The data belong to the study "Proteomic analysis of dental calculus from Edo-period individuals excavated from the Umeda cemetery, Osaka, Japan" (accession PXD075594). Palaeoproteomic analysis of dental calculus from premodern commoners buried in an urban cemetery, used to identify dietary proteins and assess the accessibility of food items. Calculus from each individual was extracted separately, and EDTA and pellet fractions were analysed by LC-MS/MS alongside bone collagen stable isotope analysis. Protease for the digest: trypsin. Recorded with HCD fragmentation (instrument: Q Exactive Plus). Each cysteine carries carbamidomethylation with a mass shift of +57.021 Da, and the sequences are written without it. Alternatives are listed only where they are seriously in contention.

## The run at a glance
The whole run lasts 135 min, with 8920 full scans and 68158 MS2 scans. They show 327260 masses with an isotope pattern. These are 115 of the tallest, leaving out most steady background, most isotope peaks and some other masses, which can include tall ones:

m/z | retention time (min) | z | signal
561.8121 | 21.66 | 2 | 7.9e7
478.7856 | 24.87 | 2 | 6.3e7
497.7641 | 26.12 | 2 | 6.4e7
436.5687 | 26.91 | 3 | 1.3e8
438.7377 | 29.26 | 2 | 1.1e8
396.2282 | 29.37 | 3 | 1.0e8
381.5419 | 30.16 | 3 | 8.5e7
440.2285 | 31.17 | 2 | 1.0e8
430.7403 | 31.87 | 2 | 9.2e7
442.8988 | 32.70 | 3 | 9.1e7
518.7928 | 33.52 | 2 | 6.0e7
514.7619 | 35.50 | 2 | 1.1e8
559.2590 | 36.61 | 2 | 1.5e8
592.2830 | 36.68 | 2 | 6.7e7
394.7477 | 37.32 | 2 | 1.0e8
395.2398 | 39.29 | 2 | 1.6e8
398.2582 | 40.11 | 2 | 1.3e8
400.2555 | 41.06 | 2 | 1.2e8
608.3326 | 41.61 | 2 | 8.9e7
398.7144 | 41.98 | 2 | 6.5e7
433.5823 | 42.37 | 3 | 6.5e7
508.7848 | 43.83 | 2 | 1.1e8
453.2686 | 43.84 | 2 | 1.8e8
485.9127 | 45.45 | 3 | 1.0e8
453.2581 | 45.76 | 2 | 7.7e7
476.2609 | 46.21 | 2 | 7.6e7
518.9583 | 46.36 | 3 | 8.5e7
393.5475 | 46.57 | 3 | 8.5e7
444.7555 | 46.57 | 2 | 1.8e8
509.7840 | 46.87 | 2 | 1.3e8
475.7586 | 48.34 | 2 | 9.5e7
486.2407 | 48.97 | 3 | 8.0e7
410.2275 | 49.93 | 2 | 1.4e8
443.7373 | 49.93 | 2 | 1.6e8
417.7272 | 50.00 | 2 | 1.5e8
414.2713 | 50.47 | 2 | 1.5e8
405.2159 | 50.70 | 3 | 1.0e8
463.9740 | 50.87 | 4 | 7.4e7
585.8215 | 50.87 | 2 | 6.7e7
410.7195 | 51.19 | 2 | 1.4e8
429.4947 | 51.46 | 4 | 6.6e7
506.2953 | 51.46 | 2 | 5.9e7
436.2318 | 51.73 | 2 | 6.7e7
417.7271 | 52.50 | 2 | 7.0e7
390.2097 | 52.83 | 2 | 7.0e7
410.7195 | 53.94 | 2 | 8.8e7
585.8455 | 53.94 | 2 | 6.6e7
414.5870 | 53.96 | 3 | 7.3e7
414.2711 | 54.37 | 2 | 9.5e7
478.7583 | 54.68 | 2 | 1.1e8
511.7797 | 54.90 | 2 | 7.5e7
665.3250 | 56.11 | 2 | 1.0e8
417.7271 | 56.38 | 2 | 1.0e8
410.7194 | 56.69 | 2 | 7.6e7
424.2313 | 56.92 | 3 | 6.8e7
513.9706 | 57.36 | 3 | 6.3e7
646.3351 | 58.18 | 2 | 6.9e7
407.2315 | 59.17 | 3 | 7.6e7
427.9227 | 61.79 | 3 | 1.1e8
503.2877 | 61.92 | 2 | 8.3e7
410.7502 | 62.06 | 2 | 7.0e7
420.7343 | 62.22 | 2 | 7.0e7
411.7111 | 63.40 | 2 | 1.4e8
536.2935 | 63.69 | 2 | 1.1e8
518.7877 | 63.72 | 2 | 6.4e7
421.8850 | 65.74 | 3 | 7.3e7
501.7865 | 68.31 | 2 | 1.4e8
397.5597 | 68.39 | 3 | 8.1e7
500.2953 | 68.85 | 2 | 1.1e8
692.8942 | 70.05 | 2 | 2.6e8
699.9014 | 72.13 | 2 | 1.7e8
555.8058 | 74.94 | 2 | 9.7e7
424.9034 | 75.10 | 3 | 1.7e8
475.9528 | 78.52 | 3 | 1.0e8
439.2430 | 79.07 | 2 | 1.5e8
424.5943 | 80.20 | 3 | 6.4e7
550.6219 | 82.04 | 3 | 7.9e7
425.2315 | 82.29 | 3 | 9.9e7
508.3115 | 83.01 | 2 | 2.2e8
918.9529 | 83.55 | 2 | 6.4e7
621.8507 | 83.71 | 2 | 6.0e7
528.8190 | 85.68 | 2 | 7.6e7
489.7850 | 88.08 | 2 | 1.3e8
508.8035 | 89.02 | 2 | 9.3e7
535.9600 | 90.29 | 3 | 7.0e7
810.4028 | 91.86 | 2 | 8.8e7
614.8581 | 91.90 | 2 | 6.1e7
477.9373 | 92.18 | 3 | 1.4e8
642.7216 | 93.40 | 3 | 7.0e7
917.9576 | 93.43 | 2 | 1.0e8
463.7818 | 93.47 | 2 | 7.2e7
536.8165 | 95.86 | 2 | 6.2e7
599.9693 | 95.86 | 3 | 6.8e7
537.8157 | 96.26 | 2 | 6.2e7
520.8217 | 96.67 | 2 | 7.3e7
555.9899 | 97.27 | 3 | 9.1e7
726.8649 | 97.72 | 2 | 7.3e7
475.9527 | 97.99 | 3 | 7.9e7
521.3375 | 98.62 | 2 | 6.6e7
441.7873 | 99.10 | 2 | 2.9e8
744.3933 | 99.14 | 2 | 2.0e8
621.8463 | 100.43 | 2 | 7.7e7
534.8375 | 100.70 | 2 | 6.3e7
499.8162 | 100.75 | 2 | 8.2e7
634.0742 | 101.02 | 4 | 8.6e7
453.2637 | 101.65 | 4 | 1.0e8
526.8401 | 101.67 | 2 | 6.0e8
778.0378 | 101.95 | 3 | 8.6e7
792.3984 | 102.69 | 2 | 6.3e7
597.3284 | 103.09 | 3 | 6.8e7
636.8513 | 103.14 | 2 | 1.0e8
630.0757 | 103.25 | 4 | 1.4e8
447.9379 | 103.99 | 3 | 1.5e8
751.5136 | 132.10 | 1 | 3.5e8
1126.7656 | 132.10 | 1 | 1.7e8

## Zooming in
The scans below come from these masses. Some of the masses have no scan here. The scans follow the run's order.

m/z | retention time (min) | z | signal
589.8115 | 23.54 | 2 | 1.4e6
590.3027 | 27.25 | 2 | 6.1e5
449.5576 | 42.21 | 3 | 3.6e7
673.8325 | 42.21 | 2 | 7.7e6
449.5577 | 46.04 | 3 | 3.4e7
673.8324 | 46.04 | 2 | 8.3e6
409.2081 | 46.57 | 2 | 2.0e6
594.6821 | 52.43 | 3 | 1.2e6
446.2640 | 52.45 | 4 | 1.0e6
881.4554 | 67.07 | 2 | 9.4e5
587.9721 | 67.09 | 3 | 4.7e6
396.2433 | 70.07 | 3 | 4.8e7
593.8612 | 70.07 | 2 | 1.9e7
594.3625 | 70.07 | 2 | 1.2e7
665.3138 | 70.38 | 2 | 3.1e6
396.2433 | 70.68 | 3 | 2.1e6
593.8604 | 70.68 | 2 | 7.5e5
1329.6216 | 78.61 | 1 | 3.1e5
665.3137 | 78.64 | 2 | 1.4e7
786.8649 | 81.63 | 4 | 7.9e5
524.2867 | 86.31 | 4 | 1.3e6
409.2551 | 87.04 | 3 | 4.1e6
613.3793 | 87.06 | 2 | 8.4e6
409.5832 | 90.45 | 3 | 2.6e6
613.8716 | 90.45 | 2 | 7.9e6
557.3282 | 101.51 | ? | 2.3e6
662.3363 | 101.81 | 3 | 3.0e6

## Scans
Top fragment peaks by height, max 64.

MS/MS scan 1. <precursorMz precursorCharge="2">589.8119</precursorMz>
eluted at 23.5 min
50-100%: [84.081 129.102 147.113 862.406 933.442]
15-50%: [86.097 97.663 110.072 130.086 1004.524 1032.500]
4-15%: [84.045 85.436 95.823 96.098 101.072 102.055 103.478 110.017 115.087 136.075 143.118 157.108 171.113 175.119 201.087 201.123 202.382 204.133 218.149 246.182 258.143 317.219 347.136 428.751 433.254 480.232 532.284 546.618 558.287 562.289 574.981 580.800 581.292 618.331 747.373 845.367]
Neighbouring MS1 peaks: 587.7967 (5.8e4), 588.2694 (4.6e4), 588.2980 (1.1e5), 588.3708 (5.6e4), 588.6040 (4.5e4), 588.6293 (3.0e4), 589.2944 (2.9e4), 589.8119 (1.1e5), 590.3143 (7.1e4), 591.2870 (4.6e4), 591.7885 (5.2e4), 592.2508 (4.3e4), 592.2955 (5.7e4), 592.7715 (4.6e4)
Ions assigned:
ion	m/z
y1 +K	147.113
y2 +V	246.182
y3 +A	317.219
b3 +RYI	433.254
b5 +GQ	618.331
b6 +E	747.373
b7 +D	862.406
b8 +A	933.442
b9 +V	1032.500
y1-H2O	129.102
y1-NH3	130.086
y9-H2O	1004.524
b7-NH3	845.367
prec-H2O^2+	580.800
prec-NH3^2+	581.292
IG-CO internal	143.118
IG internal	171.113
E-H2O immonium	84.045
K-NH3 immonium	84.081
L/I immonium	86.097
Q immonium	101.072
E immonium	102.055
Y immonium	136.075
Top candidate: RYIGQEDAVK
Probability correct: 95%

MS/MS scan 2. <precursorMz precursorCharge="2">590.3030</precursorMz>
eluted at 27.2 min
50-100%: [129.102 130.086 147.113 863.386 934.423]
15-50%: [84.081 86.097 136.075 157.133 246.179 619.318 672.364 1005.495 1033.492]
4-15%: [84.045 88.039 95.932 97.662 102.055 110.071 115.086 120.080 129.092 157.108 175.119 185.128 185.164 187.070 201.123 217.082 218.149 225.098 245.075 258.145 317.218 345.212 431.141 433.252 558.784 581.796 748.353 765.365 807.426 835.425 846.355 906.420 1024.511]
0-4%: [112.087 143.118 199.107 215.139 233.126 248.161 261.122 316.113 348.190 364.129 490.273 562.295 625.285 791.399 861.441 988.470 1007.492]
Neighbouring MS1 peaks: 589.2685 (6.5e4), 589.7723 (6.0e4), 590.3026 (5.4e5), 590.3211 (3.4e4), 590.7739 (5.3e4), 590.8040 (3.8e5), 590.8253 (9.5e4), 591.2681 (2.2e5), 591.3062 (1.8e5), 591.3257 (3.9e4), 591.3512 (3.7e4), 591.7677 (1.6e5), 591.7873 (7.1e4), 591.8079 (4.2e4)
Relative to scan 1, this peptide measures about 0.98 Da heavier. The peaks in common include that scan's b3, y1, y2 and y3. Moved by the same mass: that scan's b5 to 619.318, b6 to 748.353, b7 to 863.386, b8 to 934.423, b9 to 1033.492.
Ions assigned:
ion	m/z
y1 +K	147.113
y2 +V	246.179
y3 +A	317.218
b3 +RYI	433.252
b4 +G	490.273
b5 +Q[+0.9840]	619.318
b6 +E	748.353
b7 +D	863.386
b8 +A	934.423
b9 +V	1033.492
y1-H2O	129.102
y1-NH3	130.086
y9-H2O	1005.495
b7-NH3	846.355
GQ[+0.9840] internal	187.070
ED-CO internal	217.082
ED internal	245.075
GQ[+0.9840]E internal	316.113
GQ[+0.9840]ED internal	431.141
E-H2O immonium	84.045
K-NH3 immonium	84.081
L/I immonium	86.097
D immonium	88.039
E immonium	102.055
R-NH3 immonium	112.087
Y immonium	136.075
Top candidate: RYIGQ[+0.9840]EDAVK
Probability correct: 99%

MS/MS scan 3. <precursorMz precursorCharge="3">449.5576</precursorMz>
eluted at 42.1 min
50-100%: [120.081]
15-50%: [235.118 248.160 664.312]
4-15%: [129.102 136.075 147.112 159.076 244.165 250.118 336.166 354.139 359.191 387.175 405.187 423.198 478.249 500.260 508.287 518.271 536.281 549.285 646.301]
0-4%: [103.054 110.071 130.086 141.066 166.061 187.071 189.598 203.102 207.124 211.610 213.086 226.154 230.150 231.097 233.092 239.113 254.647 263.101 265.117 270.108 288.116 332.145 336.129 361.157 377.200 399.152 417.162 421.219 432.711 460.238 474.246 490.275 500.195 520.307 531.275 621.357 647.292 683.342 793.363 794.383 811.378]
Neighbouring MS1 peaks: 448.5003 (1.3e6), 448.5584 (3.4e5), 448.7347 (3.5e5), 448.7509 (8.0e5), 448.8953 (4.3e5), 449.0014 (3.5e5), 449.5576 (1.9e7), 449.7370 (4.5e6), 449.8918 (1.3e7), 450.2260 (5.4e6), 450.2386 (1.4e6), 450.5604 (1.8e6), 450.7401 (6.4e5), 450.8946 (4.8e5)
Ions assigned:
ion	m/z
y1 +K	147.112
y2 +T	248.160
y3 +E	377.200
y4 +T	478.249
y5 +A	549.285
y6 +D	664.312
y7 +F	811.378
b2 +PH	235.118
b3 +T	336.166
b4 +S	423.198
b5 +I	536.281
b6 +F	683.342
y1-H2O	129.102
y1-NH3	130.086
y2-H2O	230.150
y3-H2O	359.191
y4-H2O	460.238
y5-H2O	531.275
y6-H2O	646.301
y6-NH3	647.292
y7-H2O	793.363
b4-H2O	405.187
b5-H2O	518.271
a2	207.124
a5	508.287
DA-CO internal	159.076
DA internal	187.071
TE-CO internal	203.102
TE-H2O internal	213.086
TE internal	231.097
HT internal	239.113
FD internal	263.101
DAT-H2O internal	270.108
DAT internal	288.116
TET internal	332.145
DATE internal	417.162
H immonium	110.071
F immonium	120.081
Top candidate: PHTSIFDATETK
Probability correct: 99%

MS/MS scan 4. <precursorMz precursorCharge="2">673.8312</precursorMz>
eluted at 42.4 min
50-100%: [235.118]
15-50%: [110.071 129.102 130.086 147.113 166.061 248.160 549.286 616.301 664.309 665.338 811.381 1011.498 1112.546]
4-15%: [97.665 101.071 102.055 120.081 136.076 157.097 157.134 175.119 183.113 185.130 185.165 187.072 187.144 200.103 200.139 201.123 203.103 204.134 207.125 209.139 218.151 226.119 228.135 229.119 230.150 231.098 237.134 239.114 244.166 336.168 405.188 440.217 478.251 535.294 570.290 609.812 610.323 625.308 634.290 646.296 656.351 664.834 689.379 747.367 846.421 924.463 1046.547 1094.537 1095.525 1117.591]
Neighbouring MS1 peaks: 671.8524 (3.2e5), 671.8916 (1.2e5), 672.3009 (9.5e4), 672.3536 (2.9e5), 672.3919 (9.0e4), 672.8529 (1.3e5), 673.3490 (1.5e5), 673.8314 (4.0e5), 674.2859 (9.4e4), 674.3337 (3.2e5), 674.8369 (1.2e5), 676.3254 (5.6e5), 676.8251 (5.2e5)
Same neutral mass as scan 3, in a different charge state and at about the same time. The peaks in common include that scan's b2, b3, y1, y2, y4, y5, y6 and y7.
Ions assigned:
ion	m/z
y1 +K	147.113
y2 +T	248.160
y4 +TE	478.251
y5 +A	549.286
y6 +D	664.309
y7 +F	811.381
y8 +I	924.463
y9 +S	1011.498
y10 +T	1112.546
y11^2+ +H	625.308
b2 +PH	235.118
b3 +T	336.168
y1-H2O	129.102
y1-NH3	130.086
y2-H2O	230.150
y6-H2O	646.296
y10-H2O	1094.537
y10-NH3	1095.525
y11-H2O^2+	616.301
b4-H2O	405.188
b6-H2O	665.338
a2	207.125
SI-H2O internal	183.113
DA internal	187.072
SI internal	201.123
TE-CO internal	203.103
TE internal	231.098
HT internal	239.114
E immonium	102.055
H immonium	110.071
F immonium	120.081
Top candidate: PHTSIFDATETK
Probability correct: 99%

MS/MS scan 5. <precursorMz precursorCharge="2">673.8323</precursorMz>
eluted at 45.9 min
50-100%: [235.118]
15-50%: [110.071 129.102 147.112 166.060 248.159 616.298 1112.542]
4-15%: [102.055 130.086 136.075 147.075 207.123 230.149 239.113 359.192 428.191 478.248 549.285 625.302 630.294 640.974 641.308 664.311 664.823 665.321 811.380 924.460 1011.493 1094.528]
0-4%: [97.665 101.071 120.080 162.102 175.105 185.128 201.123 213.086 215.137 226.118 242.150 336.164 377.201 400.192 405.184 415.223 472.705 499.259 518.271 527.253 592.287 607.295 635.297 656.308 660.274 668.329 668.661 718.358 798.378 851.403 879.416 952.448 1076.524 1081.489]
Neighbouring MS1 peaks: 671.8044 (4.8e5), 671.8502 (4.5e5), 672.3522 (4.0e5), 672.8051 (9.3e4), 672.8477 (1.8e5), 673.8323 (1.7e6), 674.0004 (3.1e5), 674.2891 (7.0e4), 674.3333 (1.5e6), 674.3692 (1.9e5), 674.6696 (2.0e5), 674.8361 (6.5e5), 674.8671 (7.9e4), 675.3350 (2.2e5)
The same neutral mass as scan 3, in a different charge state, but 4 min later. Recurring here: scan 3's b3, y1, y2, y3, y4, y5, y6 and y7.
Ions assigned:
ion	m/z
y1 +K	147.112
y2 +T	248.159
y3 +E	377.201
y4 +T	478.248
y5 +A	549.285
y6 +D	664.311
y7 +F	811.380
y8 +I	924.460
y9 +S	1011.493
y10 +T	1112.542
y11^2+ +H	625.302
b2 +PH	235.118
b3 +T	336.164
b7	798.378
y1-H2O	129.102
y1-NH3	130.086
y2-H2O	230.149
y3-H2O	359.192
y10-H2O	1094.528
y11-H2O^2+	616.298
b4-H2O	405.184
b5-H2O	518.271
b8-H2O	851.403
b9-H2O	952.448
b10-H2O	1081.489
a2	207.123
prec-H2O^2+	664.823
prec-NH3^2+	665.321
SI internal	201.123
HT internal	239.113
E immonium	102.055
H immonium	110.071
F immonium	120.080
Top candidate: PHTSIFDATETK
Probability correct: 99%

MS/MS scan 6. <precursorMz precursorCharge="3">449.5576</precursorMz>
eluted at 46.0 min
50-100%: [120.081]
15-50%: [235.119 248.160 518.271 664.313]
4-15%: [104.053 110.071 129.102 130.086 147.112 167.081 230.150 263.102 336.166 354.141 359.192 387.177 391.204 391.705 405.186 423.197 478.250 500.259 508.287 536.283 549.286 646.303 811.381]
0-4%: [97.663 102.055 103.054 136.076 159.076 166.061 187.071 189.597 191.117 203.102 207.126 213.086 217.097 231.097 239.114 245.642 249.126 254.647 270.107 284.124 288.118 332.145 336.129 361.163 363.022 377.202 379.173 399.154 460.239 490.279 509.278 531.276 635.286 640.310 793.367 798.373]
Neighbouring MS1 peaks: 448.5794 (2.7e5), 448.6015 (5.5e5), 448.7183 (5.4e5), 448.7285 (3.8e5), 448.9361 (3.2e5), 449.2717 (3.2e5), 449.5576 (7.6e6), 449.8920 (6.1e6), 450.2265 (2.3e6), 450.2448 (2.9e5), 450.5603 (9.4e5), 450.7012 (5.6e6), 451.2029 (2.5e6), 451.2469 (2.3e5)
Same precursor as scan 3, but 4 min later. Recurring here: that scan's b5, y1, y2, y3, y4, y5, y6 and y7.
Ions assigned:
ion	m/z
y1 +K	147.112
y2 +T	248.160
y3 +E	377.202
y4 +T	478.250
y5 +A	549.286
y6 +D	664.313
y7 +F	811.381
b2 +PH	235.119
b3 +T	336.166
b4 +S	423.197
b5 +I	536.283
b7 +FD	798.373
y1-H2O	129.102
y1-NH3	130.086
y2-H2O	230.150
y3-H2O	359.192
y4-H2O	460.239
y5-H2O	531.276
y6-H2O	646.303
y7-H2O	793.367
b4-H2O	405.186
b5-H2O	518.271
a2	207.126
a5	508.287
DA-CO internal	159.076
DA internal	187.071
TE-CO internal	203.102
TE-H2O internal	213.086
TE internal	231.097
HT internal	239.114
FD internal	263.102
DAT-H2O internal	270.107
DAT internal	288.118
TET internal	332.145
E immonium	102.055
H immonium	110.071
F immonium	120.081
Top candidate: PHTSIFDATETK
Probability correct: 99%

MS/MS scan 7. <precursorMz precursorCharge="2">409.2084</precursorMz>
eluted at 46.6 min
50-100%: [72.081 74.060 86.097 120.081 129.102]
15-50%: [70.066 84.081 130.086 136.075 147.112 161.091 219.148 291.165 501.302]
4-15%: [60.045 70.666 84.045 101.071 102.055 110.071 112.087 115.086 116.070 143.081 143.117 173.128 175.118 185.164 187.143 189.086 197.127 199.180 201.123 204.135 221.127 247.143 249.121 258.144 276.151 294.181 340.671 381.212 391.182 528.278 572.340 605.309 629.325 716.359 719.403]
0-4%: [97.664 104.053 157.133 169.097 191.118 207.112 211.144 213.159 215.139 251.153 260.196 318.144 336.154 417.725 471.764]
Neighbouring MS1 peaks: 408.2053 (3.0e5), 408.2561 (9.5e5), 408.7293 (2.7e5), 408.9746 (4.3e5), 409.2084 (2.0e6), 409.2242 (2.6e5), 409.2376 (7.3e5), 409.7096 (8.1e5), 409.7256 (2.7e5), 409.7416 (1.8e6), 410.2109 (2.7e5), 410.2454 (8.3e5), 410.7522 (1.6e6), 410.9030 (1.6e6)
Ions assigned:
ion	m/z
y1 +K	147.112
y2 +F	294.181
y3 +S	381.212
y4 +F	528.278
y5 +T	629.325
y6 +S	716.359
b2 +TS	189.086
y1-H2O	129.102
y1-NH3	130.086
a1	74.060
a2	161.091
STF-H2O internal	318.144
STF internal	336.154
S immonium	60.045
K-NH3 immonium	84.081
F immonium	120.081
Top candidate: TSTFSFK
Probability correct: 95%

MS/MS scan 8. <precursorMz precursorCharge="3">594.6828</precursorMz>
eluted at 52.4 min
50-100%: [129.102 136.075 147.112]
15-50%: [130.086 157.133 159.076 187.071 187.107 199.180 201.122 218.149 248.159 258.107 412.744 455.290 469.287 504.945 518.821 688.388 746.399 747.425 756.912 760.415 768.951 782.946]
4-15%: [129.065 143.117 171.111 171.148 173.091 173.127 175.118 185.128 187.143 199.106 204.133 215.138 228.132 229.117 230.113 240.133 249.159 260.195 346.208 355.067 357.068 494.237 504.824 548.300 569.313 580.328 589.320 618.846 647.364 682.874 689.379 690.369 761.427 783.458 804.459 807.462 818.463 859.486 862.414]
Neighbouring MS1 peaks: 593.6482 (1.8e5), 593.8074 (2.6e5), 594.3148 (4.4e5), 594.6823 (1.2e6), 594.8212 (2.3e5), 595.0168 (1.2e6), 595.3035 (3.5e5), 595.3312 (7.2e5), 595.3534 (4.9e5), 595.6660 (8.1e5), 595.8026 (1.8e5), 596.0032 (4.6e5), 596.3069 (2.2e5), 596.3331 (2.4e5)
Ions assigned:
ion	m/z
y1 +K	147.112
y2 +A	218.149
y4 +GA	346.208
y6 +TT	548.300
y8 +PT	746.399
b8^2+	412.744
b9^2+ +I	469.287
b10^2+ +V	518.821
b15^2+	747.425
b16^2+ +A	782.946
b17^2+ +A	818.463
y1-H2O	129.102
y1-NH3	130.086
y2-NH3	201.122
y16-H2O^2+	768.951
y17-H2O^2+	804.459
b6-NH3	580.328
b8-NH3	807.462
TGA internal	230.113
Top candidate: RARAAALNIVPTTTGAAK
Probability correct: 99%

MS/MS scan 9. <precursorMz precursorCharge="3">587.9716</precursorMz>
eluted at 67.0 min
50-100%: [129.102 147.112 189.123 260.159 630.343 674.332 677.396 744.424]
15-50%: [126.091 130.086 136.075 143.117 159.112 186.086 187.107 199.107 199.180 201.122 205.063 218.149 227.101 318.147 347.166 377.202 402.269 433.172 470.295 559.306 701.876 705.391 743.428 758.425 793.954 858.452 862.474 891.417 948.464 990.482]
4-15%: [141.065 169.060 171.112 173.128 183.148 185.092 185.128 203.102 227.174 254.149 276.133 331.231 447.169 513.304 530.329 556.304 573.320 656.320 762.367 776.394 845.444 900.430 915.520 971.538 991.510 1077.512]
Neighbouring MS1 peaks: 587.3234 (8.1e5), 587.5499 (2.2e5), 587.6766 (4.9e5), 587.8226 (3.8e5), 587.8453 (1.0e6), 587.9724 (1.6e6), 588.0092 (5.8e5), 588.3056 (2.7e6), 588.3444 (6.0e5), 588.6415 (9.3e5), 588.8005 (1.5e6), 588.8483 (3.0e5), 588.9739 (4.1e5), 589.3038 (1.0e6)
Ions assigned:
ion	m/z
y1 +K	147.112
y2 +A	218.149
y3 +L	331.231
y4 +A	402.269
y5 +Q	530.329
y6 +F	677.396
y8 +GQ	862.474
y9 +E	991.510
b5	559.306
b6 +D	674.332
b8 +PE	900.430
y1-H2O	129.102
y1-NH3	130.086
y2-NH3	201.122
y5-NH3	513.304
y8-NH3	845.444
b6-H2O	656.320
TTED internal	447.169
Top candidate: KVTTEDPEGQFQALAK
Probability correct: 99%

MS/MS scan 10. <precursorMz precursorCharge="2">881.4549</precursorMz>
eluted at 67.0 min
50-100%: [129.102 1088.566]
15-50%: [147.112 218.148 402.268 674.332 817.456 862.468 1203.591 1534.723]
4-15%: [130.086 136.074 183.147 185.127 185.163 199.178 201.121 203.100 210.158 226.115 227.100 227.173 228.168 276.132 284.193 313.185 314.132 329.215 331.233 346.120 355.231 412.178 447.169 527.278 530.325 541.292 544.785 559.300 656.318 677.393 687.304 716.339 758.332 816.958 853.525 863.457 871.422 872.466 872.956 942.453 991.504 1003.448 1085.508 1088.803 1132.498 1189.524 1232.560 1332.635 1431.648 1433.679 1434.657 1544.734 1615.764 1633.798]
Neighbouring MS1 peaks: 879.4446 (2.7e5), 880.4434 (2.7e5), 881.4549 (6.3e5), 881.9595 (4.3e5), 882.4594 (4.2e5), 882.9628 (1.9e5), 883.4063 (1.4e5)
Same neutral mass as scan 9, in a different charge state and at about the same time. Shared peaks include that scan's y1, y2, y3, y4, y5, y6, y8 and y9.
Ions assigned:
ion	m/z
y1 +K	147.112
y2 +A	218.148
y3 +L	331.233
y4 +A	402.268
y5 +Q	530.325
y6 +F	677.393
y8 +GQ	862.468
y9 +E	991.504
y10 +P	1088.566
y10^2+	544.785
y11 +D	1203.591
y12 +E	1332.635
y13 +T	1433.679
y14 +T	1534.723
y15 +V	1633.798
b2 +KV	228.168
b3 +T	329.215
b5 +TE	559.300
b6 +D	674.332
b10	1085.508
b11 +F	1232.560
b13 +QA	1431.648
b13^2+	716.339
b14 +L	1544.734
b15 +A	1615.764
y1-H2O	129.102
y1-NH3	130.086
y2-NH3	201.121
b2-H2O	210.158
b5-H2O	541.292
b6-H2O	656.318
AL internal	185.127
TT internal	203.100
PE internal	227.100
QF internal	276.132
QAL internal	313.185
TED internal	346.120
PEGQ internal	412.178
TTED internal	447.169
PEGQFQ internal	687.304
Top candidate: KVTTEDPEGQFQALAK
Probability correct: 99%

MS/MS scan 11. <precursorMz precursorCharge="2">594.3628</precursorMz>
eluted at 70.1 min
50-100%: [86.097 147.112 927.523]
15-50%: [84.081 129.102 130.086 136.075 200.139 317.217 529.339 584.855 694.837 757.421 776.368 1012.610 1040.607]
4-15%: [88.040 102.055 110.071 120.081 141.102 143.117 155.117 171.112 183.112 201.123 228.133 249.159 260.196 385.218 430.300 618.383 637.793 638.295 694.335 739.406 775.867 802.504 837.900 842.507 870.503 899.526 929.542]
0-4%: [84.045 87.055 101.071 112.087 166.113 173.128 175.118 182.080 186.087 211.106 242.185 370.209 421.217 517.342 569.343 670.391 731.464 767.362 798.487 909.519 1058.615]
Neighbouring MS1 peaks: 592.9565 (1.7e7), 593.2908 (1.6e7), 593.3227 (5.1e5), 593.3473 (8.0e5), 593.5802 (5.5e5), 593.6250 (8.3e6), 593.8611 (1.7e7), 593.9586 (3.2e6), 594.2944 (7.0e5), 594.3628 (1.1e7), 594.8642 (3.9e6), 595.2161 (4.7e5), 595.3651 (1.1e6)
Ions assigned:
ion	m/z
y1 +K	147.112
y2 +L	260.196
y3 +G	317.217
y4 +L	430.300
y6 +TS	618.383
y7 +L	731.464
y8 +A	802.504
y10^2+ +VR	529.339
b3 +EVR	385.218
b5 +AL	569.343
b6 +T	670.391
b7 +S	757.421
b8 +L	870.503
b9 +G	927.523
b10 +L	1040.607
y1-H2O	129.102
y1-NH3	130.086
y2-H2O	242.185
b2-H2O	211.106
b7-H2O	739.406
b7-H2O^2+	370.209
b9-H2O	909.519
a1	102.055
a2	201.123
a8	842.507
a9	899.526
a10	1012.610
prec-H2O^2+	584.855
LG-CO internal	143.117
LG internal	171.112
E-H2O immonium	84.045
K-NH3 immonium	84.081
L/I immonium	86.097
R-NH3 immonium	112.087
Top candidate: EVRALTSLGLK via the M+1 peak
Probability correct: 99%

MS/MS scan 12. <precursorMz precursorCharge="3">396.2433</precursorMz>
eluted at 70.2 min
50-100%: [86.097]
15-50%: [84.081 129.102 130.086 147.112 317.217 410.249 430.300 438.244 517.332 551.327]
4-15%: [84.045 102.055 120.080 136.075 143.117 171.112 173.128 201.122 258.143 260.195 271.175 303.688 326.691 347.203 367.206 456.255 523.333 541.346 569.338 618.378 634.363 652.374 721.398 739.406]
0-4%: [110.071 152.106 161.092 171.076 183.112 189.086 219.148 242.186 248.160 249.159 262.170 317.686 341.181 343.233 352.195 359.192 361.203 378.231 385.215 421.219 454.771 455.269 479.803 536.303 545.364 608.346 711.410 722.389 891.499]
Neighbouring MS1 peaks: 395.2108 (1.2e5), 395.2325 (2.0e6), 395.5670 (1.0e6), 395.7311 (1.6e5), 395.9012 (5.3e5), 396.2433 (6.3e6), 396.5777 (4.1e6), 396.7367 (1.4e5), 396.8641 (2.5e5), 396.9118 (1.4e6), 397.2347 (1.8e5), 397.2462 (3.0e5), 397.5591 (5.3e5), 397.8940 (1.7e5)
Ions assigned:
ion	m/z
y1 +K	147.112
y2 +L	260.195
y3 +G	317.217
y4 +L	430.300
y5 +S	517.332
y6 +T	618.378
y9^2+ +RAL	479.803
b3 +EVR	385.215
b4 +A	456.255
b5 +L	569.338
y1-H2O	129.102
y1-NH3	130.086
y2-H2O	242.186
b3-H2O	367.206
b4-H2O	438.244
b5-H2O	551.327
b6-H2O	652.374
b6-H2O^2+	326.691
b7-H2O	739.406
a1	102.055
a2	201.122
a5	541.346
LG-CO internal	143.117
TS-CO internal	161.092
TS-H2O internal	171.076
LG internal	171.112
TS internal	189.086
SLG internal	258.143
TSLG internal	359.192
E-H2O immonium	84.045
K-NH3 immonium	84.081
L/I immonium	86.097
Top candidate: EVRALTSLGLK
Probability correct: 99%

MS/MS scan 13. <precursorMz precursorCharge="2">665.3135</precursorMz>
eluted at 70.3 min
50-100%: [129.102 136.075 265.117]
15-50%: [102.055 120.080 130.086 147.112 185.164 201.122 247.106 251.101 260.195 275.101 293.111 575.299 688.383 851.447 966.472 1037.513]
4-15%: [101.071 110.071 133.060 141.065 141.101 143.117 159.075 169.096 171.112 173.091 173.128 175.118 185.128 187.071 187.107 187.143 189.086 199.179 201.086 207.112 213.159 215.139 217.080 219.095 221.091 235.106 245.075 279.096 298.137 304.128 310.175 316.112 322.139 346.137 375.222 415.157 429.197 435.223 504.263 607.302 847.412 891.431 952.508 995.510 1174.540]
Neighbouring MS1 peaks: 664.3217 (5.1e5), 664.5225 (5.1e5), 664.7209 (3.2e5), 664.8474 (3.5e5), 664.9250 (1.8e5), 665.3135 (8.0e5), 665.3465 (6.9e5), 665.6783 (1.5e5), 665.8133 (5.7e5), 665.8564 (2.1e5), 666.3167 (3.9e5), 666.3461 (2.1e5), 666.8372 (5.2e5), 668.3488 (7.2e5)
Ions assigned:
ion	m/z
y1 +K	147.112
y2 +I	260.195
y3 +D	375.222
y4 +E	504.263
y5 +A	575.299
y6 +L	688.383
y7 +Y	851.447
y8 +D	966.472
y9 +A	1037.513
b2 +EY	293.111
y1-H2O	129.102
y1-NH3	130.086
b2-H2O	275.101
b3-H2O	346.137
a1	102.055
a2	265.117
AD-CO internal	159.075
AE-CO internal	173.091
LA internal	185.128
AD internal	187.071
AE internal	201.086
YA-CO internal	207.112
ED-CO internal	217.080
YA internal	235.106
ED internal	245.075
DY-CO internal	251.101
DY internal	279.096
AED internal	316.112
LAED internal	429.197
Y immonium	136.075
Top candidate: EYADYLAEDIK
Probability correct: 99%

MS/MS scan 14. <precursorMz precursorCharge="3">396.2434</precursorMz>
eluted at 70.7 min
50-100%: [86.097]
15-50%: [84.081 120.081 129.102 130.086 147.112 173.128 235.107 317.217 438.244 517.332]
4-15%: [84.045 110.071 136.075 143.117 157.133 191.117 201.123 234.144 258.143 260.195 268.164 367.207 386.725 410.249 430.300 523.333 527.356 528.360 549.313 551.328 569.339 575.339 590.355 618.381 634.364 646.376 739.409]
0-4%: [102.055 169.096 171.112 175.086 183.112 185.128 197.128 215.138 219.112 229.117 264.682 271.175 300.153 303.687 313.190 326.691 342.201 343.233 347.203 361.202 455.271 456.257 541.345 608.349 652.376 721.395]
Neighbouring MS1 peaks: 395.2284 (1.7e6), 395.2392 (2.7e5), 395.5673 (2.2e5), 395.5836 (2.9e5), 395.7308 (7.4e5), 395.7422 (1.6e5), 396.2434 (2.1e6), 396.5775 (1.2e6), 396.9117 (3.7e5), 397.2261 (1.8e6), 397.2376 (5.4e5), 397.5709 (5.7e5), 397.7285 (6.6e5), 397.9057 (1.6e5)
Same precursor as scan 12 and at about the same time. The peaks in common include scan 12's b4, b5, y1, y2, y3, y4, y5 and y6.
Ions assigned:
ion	m/z
y1 +K	147.112
y2 +L	260.195
y3 +G	317.217
y4 +L	430.300
y5 +S	517.332
y6 +T	618.381
b2 +EV	229.117
b4 +RA	456.257
b5 +L	569.339
y1-H2O	129.102
y1-NH3	130.086
b3-H2O	367.207
b4-H2O	438.244
b5-H2O	551.328
b6-H2O	652.376
b6-H2O^2+	326.691
b7-H2O	739.409
a1	102.055
a2	201.123
a5	541.345
LG-CO internal	143.117
AL-CO internal	157.133
LG internal	171.112
AL internal	185.128
LT-H2O internal	197.128
LT internal	215.138
SLG internal	258.143
E-H2O immonium	84.045
K-NH3 immonium	84.081
L/I immonium	86.097
Top candidate: EVRALTSLGLK
Probability correct: 99%

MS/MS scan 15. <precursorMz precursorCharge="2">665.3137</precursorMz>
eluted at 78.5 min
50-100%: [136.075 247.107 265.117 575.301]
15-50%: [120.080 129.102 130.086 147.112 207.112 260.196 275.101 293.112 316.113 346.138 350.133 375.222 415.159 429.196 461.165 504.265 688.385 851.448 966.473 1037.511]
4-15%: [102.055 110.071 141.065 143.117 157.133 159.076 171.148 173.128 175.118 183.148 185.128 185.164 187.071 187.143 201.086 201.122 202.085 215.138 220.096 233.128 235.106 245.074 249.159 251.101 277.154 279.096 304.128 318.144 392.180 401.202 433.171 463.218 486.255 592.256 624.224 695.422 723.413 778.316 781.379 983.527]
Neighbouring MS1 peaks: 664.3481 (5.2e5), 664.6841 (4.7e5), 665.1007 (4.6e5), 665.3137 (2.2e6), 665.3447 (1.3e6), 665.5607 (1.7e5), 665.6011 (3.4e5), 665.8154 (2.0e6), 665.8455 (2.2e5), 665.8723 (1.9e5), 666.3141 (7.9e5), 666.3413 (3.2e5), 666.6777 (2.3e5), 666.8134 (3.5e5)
Same precursor as scan 13, but 8 min later. Shared peaks include scan 13's y2, y3, y4, y5, y6, y7, y8 and y9.
Ions assigned:
ion	m/z
y1 +K	147.112
y2 +I	260.196
y3 +D	375.222
y4 +E	504.265
y5 +A	575.301
y6 +L	688.385
y7 +Y	851.448
y8 +D	966.473
y9 +A	1037.511
b2 +EY	293.112
y1-H2O	129.102
y1-NH3	130.086
y4-H2O	486.255
b2-H2O	275.101
b3-H2O	346.138
b4-H2O	461.165
b5-H2O	624.224
a1	102.055
a2	265.117
LA-CO internal	157.133
AD-CO internal	159.076
LA internal	185.128
AD internal	187.071
AE internal	201.086
YA-CO internal	207.112
YA internal	235.106
ED internal	245.074
YL-CO internal	249.159
DY-CO internal	251.101
YL internal	277.154
DY internal	279.096
AED internal	316.113
YAD internal	350.133
DYL internal	392.180
LAED internal	429.196
ADYL internal	463.218
Y immonium	136.075
Top candidate: EYADYLAEDIK
Probability correct: 99%

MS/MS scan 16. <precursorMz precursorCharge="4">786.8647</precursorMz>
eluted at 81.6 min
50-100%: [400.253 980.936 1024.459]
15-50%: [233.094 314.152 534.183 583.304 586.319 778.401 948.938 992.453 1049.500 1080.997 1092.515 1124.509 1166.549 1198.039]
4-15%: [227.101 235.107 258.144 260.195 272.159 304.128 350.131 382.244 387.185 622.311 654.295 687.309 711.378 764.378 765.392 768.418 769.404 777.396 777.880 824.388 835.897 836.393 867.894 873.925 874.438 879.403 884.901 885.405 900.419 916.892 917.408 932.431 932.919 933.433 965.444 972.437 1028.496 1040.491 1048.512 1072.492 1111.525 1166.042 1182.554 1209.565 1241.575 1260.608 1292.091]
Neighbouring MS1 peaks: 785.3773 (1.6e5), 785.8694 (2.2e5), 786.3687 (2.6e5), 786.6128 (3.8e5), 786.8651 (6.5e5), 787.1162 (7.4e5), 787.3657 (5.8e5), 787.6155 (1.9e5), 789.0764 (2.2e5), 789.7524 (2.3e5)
Ions assigned:
ion	m/z
y6	711.378
y14^2+	867.894
y15^2+ +E	932.431
y16^2+ +P	980.936
y16^3+	654.295
y17^2+ +S	1024.459
y18^2+ +L	1080.997
y19^2+ +S	1124.509
y20^2+ +F	1198.039
y21^2+ +S	1241.575
y22^2+ +T	1292.091
y23^3+ +A	885.405
b2 +MT	233.094
y14-CH4SO^2+	835.897
y15-CH4SO^2+	900.419
y16-CH4SO^2+	948.938
y16-NH3^2+	972.437
y17-CH4SO^2+	992.453
y18-NH3^2+	1072.492
y19-CH4SO^2+	1092.515
y20-CH4SO^2+	1166.042
y21-CH4SO^2+	1209.565
b3-H2O	314.152
b10-H2O	965.444
VAS internal	258.144
TVA internal	272.159
y14-CH4SO^2+ isotope	836.393
y20-CH4SO^2+ isotope	1166.549
Top candidate: MTVASATSFSLSPEYAERM[+15.9949]NNEASRYSK via the M+1 peak
Probability correct: 90%

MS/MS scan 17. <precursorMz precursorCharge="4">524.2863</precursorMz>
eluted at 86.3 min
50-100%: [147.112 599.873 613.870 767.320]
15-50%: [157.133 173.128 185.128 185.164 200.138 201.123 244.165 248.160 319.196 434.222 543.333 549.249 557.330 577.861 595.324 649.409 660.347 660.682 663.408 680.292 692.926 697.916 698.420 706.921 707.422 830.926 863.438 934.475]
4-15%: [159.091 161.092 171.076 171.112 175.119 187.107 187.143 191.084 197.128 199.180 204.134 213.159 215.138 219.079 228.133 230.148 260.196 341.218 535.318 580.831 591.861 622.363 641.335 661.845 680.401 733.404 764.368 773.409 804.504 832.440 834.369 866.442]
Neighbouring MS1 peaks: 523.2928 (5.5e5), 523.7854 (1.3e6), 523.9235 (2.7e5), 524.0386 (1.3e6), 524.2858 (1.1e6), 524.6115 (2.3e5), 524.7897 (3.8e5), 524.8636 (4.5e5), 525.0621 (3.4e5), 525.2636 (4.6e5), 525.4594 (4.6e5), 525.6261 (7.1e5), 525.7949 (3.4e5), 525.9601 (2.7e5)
Ions assigned:
ion	m/z
y1 +K	147.112
y2 +T	248.160
y3 +A	319.196
y4 +D	434.222
y5 +D	549.249
y6 +M	680.292
y7 +S	767.320
y17^3+	641.335
y18^3+ +G	660.347
b2 +LG	171.112
b10^2+	557.330
b11^2+ +I	613.870
b12^2+ +V	663.408
b13^2+ +S	706.921
y2-H2O	230.148
b13-H2O^2+	697.916
y18^3+ isotope	660.682
b13-H2O^2+ isotope	698.420
b13^2+ isotope	707.422
Top candidate: LGYLRVPRGTIVSMDDATK via the M+2 peak
Probability correct: 99%

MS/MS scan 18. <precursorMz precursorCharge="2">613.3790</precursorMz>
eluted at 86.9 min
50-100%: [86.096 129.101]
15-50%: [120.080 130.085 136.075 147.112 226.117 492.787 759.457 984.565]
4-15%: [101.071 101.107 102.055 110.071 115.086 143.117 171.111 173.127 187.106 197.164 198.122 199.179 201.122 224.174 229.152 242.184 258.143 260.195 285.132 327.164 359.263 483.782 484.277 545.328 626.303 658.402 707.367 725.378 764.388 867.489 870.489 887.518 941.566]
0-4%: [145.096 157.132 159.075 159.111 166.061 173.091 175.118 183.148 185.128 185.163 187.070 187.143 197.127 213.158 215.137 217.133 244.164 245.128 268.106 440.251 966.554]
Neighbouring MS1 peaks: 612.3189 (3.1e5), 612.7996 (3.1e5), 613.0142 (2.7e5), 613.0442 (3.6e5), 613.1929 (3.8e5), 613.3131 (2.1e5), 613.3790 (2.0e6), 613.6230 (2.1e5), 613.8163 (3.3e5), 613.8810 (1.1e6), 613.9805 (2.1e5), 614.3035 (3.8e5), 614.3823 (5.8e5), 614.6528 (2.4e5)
Ions assigned:
ion	m/z
y1 +K	147.112
y2 +L	260.195
y3 +V	359.263
y5 +AD	545.328
y6 +I	658.402
y7 +T	759.457
y8 +Q	887.518
y9 +P	984.565
y9^2+	492.787
b2 +KL	242.184
b8	867.489
b9 +V	966.554
b9^2+	483.782
y1-H2O	129.101
y1-NH3	130.085
y8-NH3	870.489
y9-NH3^2+	484.277
b2-H2O	224.174
a1	101.107
IA-CO internal	157.132
AD-CO internal	159.075
IA internal	185.128
VL-CO internal	185.163
AD internal	187.070
TI-CO internal	187.143
TI-H2O internal	197.127
PQ-CO internal	198.122
VL internal	213.158
TI internal	215.137
PQ internal	226.117
PQT internal	327.164
LPQT internal	440.251
L/I immonium	86.096
Q immonium	101.071
Top candidate: KLPQTIADVLK
Probability correct: 99%

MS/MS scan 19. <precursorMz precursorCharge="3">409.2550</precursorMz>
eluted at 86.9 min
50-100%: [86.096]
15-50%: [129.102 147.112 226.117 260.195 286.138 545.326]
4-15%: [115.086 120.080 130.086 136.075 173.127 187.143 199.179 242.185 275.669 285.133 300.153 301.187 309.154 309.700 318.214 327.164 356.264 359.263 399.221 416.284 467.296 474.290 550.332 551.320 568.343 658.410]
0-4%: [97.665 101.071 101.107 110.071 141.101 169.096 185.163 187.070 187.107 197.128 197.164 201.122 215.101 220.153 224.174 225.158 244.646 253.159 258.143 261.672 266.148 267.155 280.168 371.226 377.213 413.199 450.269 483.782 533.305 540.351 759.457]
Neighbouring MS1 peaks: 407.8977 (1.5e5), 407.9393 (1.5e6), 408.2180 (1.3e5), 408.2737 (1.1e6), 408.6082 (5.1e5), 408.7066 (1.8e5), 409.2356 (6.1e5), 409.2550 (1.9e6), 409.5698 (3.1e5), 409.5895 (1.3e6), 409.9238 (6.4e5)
The same neutral mass as scan 18, in a different charge state and at about the same time. Shared peaks include that scan's b2, b9^2+, y1, y2, y3, y5, y6 and y7.
Ions assigned:
ion	m/z
y1 +K	147.112
y2 +L	260.195
y3 +V	359.263
y4 +D	474.290
y5 +A	545.326
y6 +I	658.410
y7 +T	759.457
b2 +KL	242.185
b4 +PQ	467.296
b5 +T	568.343
b9^2+	483.782
y1-H2O	129.102
y1-NH3	130.086
y7-H2O^2+	371.226
b2-H2O	224.174
b2-NH3	225.158
b4-NH3	450.269
b5-H2O	550.332
b5-NH3	551.320
b5-H2O^2+	275.669
a1	101.107
a5	540.351
AD internal	187.070
DV-CO internal	187.107
DV internal	215.101
PQ internal	226.117
ADV internal	286.138
IAD internal	300.153
PQT-H2O internal	309.154
PQT internal	327.164
IADV internal	399.221
L/I immonium	86.096
Q immonium	101.071
Top candidate: KLPQTIADVLK
Probability correct: 99%

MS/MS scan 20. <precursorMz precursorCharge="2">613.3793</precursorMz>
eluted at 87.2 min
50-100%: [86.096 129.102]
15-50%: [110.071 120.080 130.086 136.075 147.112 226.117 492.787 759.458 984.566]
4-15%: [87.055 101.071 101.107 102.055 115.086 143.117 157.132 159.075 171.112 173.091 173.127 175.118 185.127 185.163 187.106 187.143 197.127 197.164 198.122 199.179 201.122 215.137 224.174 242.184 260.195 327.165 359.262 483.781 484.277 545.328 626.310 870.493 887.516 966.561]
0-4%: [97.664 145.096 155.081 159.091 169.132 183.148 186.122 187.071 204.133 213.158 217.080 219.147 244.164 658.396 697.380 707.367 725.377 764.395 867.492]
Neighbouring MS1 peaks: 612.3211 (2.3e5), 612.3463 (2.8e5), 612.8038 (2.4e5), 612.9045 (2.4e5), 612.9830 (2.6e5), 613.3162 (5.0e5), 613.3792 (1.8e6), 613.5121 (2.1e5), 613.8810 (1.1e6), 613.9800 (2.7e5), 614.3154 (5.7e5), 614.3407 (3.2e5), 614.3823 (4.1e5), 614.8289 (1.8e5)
The same precursor as scan 18 and at about the same time. Recurring here: scan 18's y1, y2, y3, y5, y7, y8, y9 and y9^2+.
Ions assigned:
ion	m/z
y1 +K	147.112
y2 +L	260.195
y3 +V	359.262
y5 +AD	545.328
y7 +TI	759.458
y8 +Q	887.516
y9 +P	984.566
y9^2+	492.787
b2 +KL	242.184
b8	867.492
b9 +V	966.561
b9^2+	483.781
y1-H2O	129.102
y1-NH3	130.086
y8-NH3	870.493
y9-NH3^2+	484.277
b2-H2O	224.174
a1	101.107
IA-CO internal	157.132
AD-CO internal	159.075
IA internal	185.127
VL-CO internal	185.163
AD internal	187.071
TI-CO internal	187.143
TI-H2O internal	197.127
PQ-CO internal	198.122
VL internal	213.158
TI internal	215.137
PQ internal	226.117
PQT internal	327.165
PQTIAD internal	626.310
L/I immonium	86.096
Q immonium	101.071
Top candidate: KLPQTIADVLK
Probability correct: 99%

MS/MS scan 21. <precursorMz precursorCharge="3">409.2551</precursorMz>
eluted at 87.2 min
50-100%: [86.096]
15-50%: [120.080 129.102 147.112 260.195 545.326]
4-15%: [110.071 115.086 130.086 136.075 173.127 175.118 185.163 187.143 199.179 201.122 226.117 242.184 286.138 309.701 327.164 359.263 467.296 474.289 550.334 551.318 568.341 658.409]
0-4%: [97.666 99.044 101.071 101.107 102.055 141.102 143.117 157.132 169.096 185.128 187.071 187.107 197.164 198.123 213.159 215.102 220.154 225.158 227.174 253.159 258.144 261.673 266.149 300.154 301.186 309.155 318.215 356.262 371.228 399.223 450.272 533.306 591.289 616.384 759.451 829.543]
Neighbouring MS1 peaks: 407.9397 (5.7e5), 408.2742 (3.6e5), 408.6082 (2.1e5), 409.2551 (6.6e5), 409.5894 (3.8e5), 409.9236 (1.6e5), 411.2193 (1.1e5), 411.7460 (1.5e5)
Same neutral mass as scan 18, at another charge and at about the same time. The peaks in common include that scan's b2, y1, y2, y3, y5, y6 and y7.
Ions assigned:
ion	m/z
y1 +K	147.112
y2 +L	260.195
y3 +V	359.263
y4 +D	474.289
y5 +A	545.326
y6 +I	658.409
y7 +T	759.451
b2 +KL	242.184
b4 +PQ	467.296
b5 +T	568.341
y1-H2O	129.102
y1-NH3	130.086
y7-H2O^2+	371.228
b2-NH3	225.158
b4-NH3	450.272
b5-H2O	550.334
b5-NH3	551.318
a1	101.107
IA-CO internal	157.132
IA internal	185.128
VL-CO internal	185.163
AD internal	187.071
DV-CO internal	187.107
PQ-CO internal	198.123
VL internal	213.159
DV internal	215.102
PQ internal	226.117
ADV internal	286.138
IAD internal	300.154
PQT-H2O internal	309.155
PQT internal	327.164
IADV internal	399.223
L/I immonium	86.096
Q immonium	101.071
Top candidate: KLPQTIADVLK
Probability correct: 99%

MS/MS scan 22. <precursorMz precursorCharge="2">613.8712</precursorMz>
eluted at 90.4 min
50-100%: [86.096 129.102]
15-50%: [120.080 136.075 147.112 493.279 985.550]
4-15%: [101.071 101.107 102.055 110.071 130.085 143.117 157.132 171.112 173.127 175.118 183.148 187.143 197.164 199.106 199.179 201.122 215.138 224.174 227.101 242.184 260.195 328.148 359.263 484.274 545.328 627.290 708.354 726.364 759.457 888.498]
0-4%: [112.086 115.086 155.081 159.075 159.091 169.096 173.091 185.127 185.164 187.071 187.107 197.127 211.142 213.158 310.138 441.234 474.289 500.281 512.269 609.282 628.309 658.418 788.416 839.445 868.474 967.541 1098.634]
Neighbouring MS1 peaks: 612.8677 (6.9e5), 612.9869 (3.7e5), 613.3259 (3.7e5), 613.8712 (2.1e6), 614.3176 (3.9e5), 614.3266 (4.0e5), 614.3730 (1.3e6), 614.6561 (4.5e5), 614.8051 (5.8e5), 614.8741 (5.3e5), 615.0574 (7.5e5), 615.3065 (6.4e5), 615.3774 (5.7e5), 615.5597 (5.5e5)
Compared with scan 20, this peptide measures about 0.98 Da heavier. Recurring here: scan 20's b2, y1, y2, y3, y5 and y7. Shifted by that mass, divided by the ion's charge: that scan's b8 to 868.474, b9 to 967.541, b9^2+ to 484.274, y8 to 888.498, y9 to 985.550.
Ions assigned:
ion	m/z
y1 +K	147.112
y2 +L	260.195
y3 +V	359.263
y4 +D	474.289
y5 +A	545.328
y7 +TI	759.457
y8 +Q[+0.9840]	888.498
y9 +P	985.550
y9^2+	493.279
y10 +L	1098.634
b2 +KL	242.184
b8	868.474
b9 +V	967.541
b9^2+	484.274
y1-H2O	129.102
y1-NH3	130.085
b2-H2O	224.174
a1	101.107
IA-CO internal	157.132
AD-CO internal	159.075
LP-CO internal	183.148
IA internal	185.127
VL-CO internal	185.164
AD internal	187.071
TI-CO internal	187.143
TI-H2O internal	197.127
PQ[+0.9840]-CO internal	199.106
LP internal	211.142
VL internal	213.158
TI internal	215.138
PQ[+0.9840] internal	227.101
PQ[+0.9840]T-H2O internal	310.138
PQ[+0.9840]T internal	328.148
LPQ[+0.9840]T internal	441.234
PQ[+0.9840]TIA internal	512.269
PQ[+0.9840]TIAD internal	627.290
L/I immonium	86.096
Top candidate: KLPQ[+0.9840]TIADVLK
Probability correct: 99%

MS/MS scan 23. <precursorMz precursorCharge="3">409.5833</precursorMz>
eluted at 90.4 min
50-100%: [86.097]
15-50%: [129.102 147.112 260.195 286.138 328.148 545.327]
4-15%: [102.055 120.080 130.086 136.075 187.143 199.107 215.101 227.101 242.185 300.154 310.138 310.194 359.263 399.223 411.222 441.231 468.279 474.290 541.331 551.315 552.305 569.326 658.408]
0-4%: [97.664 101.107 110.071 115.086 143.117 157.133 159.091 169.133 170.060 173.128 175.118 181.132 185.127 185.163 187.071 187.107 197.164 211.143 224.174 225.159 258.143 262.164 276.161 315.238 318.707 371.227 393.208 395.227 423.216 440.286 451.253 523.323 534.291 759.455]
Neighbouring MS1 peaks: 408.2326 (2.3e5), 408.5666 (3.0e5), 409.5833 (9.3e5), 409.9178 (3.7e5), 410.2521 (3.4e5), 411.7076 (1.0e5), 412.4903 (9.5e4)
Same neutral mass as scan 22, in a different charge state and at about the same time. Shared peaks include scan 22's b2, y1, y2, y3, y4, y5 and y7.
Ions assigned:
ion	m/z
y1 +K	147.112
y2 +L	260.195
y3 +V	359.263
y4 +D	474.290
y5 +A	545.327
y6 +I	658.408
y7 +T	759.455
b2 +KL	242.185
b4 +PQ[+0.9840]	468.279
b5 +T	569.326
y1-H2O	129.102
y1-NH3	130.086
y7-H2O^2+	371.227
b2-H2O	224.174
b2-NH3	225.159
b4-NH3	451.253
b5-H2O	551.315
b5-NH3	552.305
b5-H2O^2+	276.161
a1	101.107
a4	440.286
a5	541.331
IA-CO internal	157.133
IA internal	185.127
AD internal	187.071
DV-CO internal	187.107
PQ[+0.9840]-CO internal	199.107
LP internal	211.143
DV internal	215.101
PQ[+0.9840] internal	227.101
ADV internal	286.138
IAD internal	300.154
PQ[+0.9840]T-H2O internal	310.138
PQ[+0.9840]T internal	328.148
IADV internal	399.223
LPQ[+0.9840]T internal	441.231
L/I immonium	86.097
Top candidate: KLPQ[+0.9840]TIADVLK
Probability correct: 95%

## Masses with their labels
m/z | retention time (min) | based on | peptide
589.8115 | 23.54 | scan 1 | RYIGQEDAVK
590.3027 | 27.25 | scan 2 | RYIGQ[+0.9840]EDAVK
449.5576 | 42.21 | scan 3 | PHTSIFDATETK
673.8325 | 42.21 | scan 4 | PHTSIFDATETK
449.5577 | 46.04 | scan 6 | PHTSIFDATETK
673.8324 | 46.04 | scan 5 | PHTSIFDATETK
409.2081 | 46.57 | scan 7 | TSTFSFK
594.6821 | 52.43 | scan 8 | RARAAALNIVPTTTGAAK
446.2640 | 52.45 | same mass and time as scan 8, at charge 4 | RARAAALNIVPTTTGAAK
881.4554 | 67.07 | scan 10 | KVTTEDPEGQFQALAK
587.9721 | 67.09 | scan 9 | KVTTEDPEGQFQALAK
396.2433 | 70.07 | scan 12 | EVRALTSLGLK
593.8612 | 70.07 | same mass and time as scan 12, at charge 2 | EVRALTSLGLK
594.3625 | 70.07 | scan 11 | EVRALTSLGLK via the M+1 peak
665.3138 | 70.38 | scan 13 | EYADYLAEDIK
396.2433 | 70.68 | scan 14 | EVRALTSLGLK
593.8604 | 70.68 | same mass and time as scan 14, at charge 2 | EVRALTSLGLK
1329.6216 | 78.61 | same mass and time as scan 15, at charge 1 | EYADYLAEDIK
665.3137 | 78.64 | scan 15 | EYADYLAEDIK
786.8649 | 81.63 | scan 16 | MTVASATSFSLSPEYAERM[+15.9949]NNEASRYSK via the M+1 peak
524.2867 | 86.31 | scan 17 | LGYLRVPRGTIVSMDDATK via the M+2 peak
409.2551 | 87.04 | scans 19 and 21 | KLPQTIADVLK
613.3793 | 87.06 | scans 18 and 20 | KLPQTIADVLK
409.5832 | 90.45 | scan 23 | KLPQ[+0.9840]TIADVLK
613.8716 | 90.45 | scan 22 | KLPQ[+0.9840]TIADVLK
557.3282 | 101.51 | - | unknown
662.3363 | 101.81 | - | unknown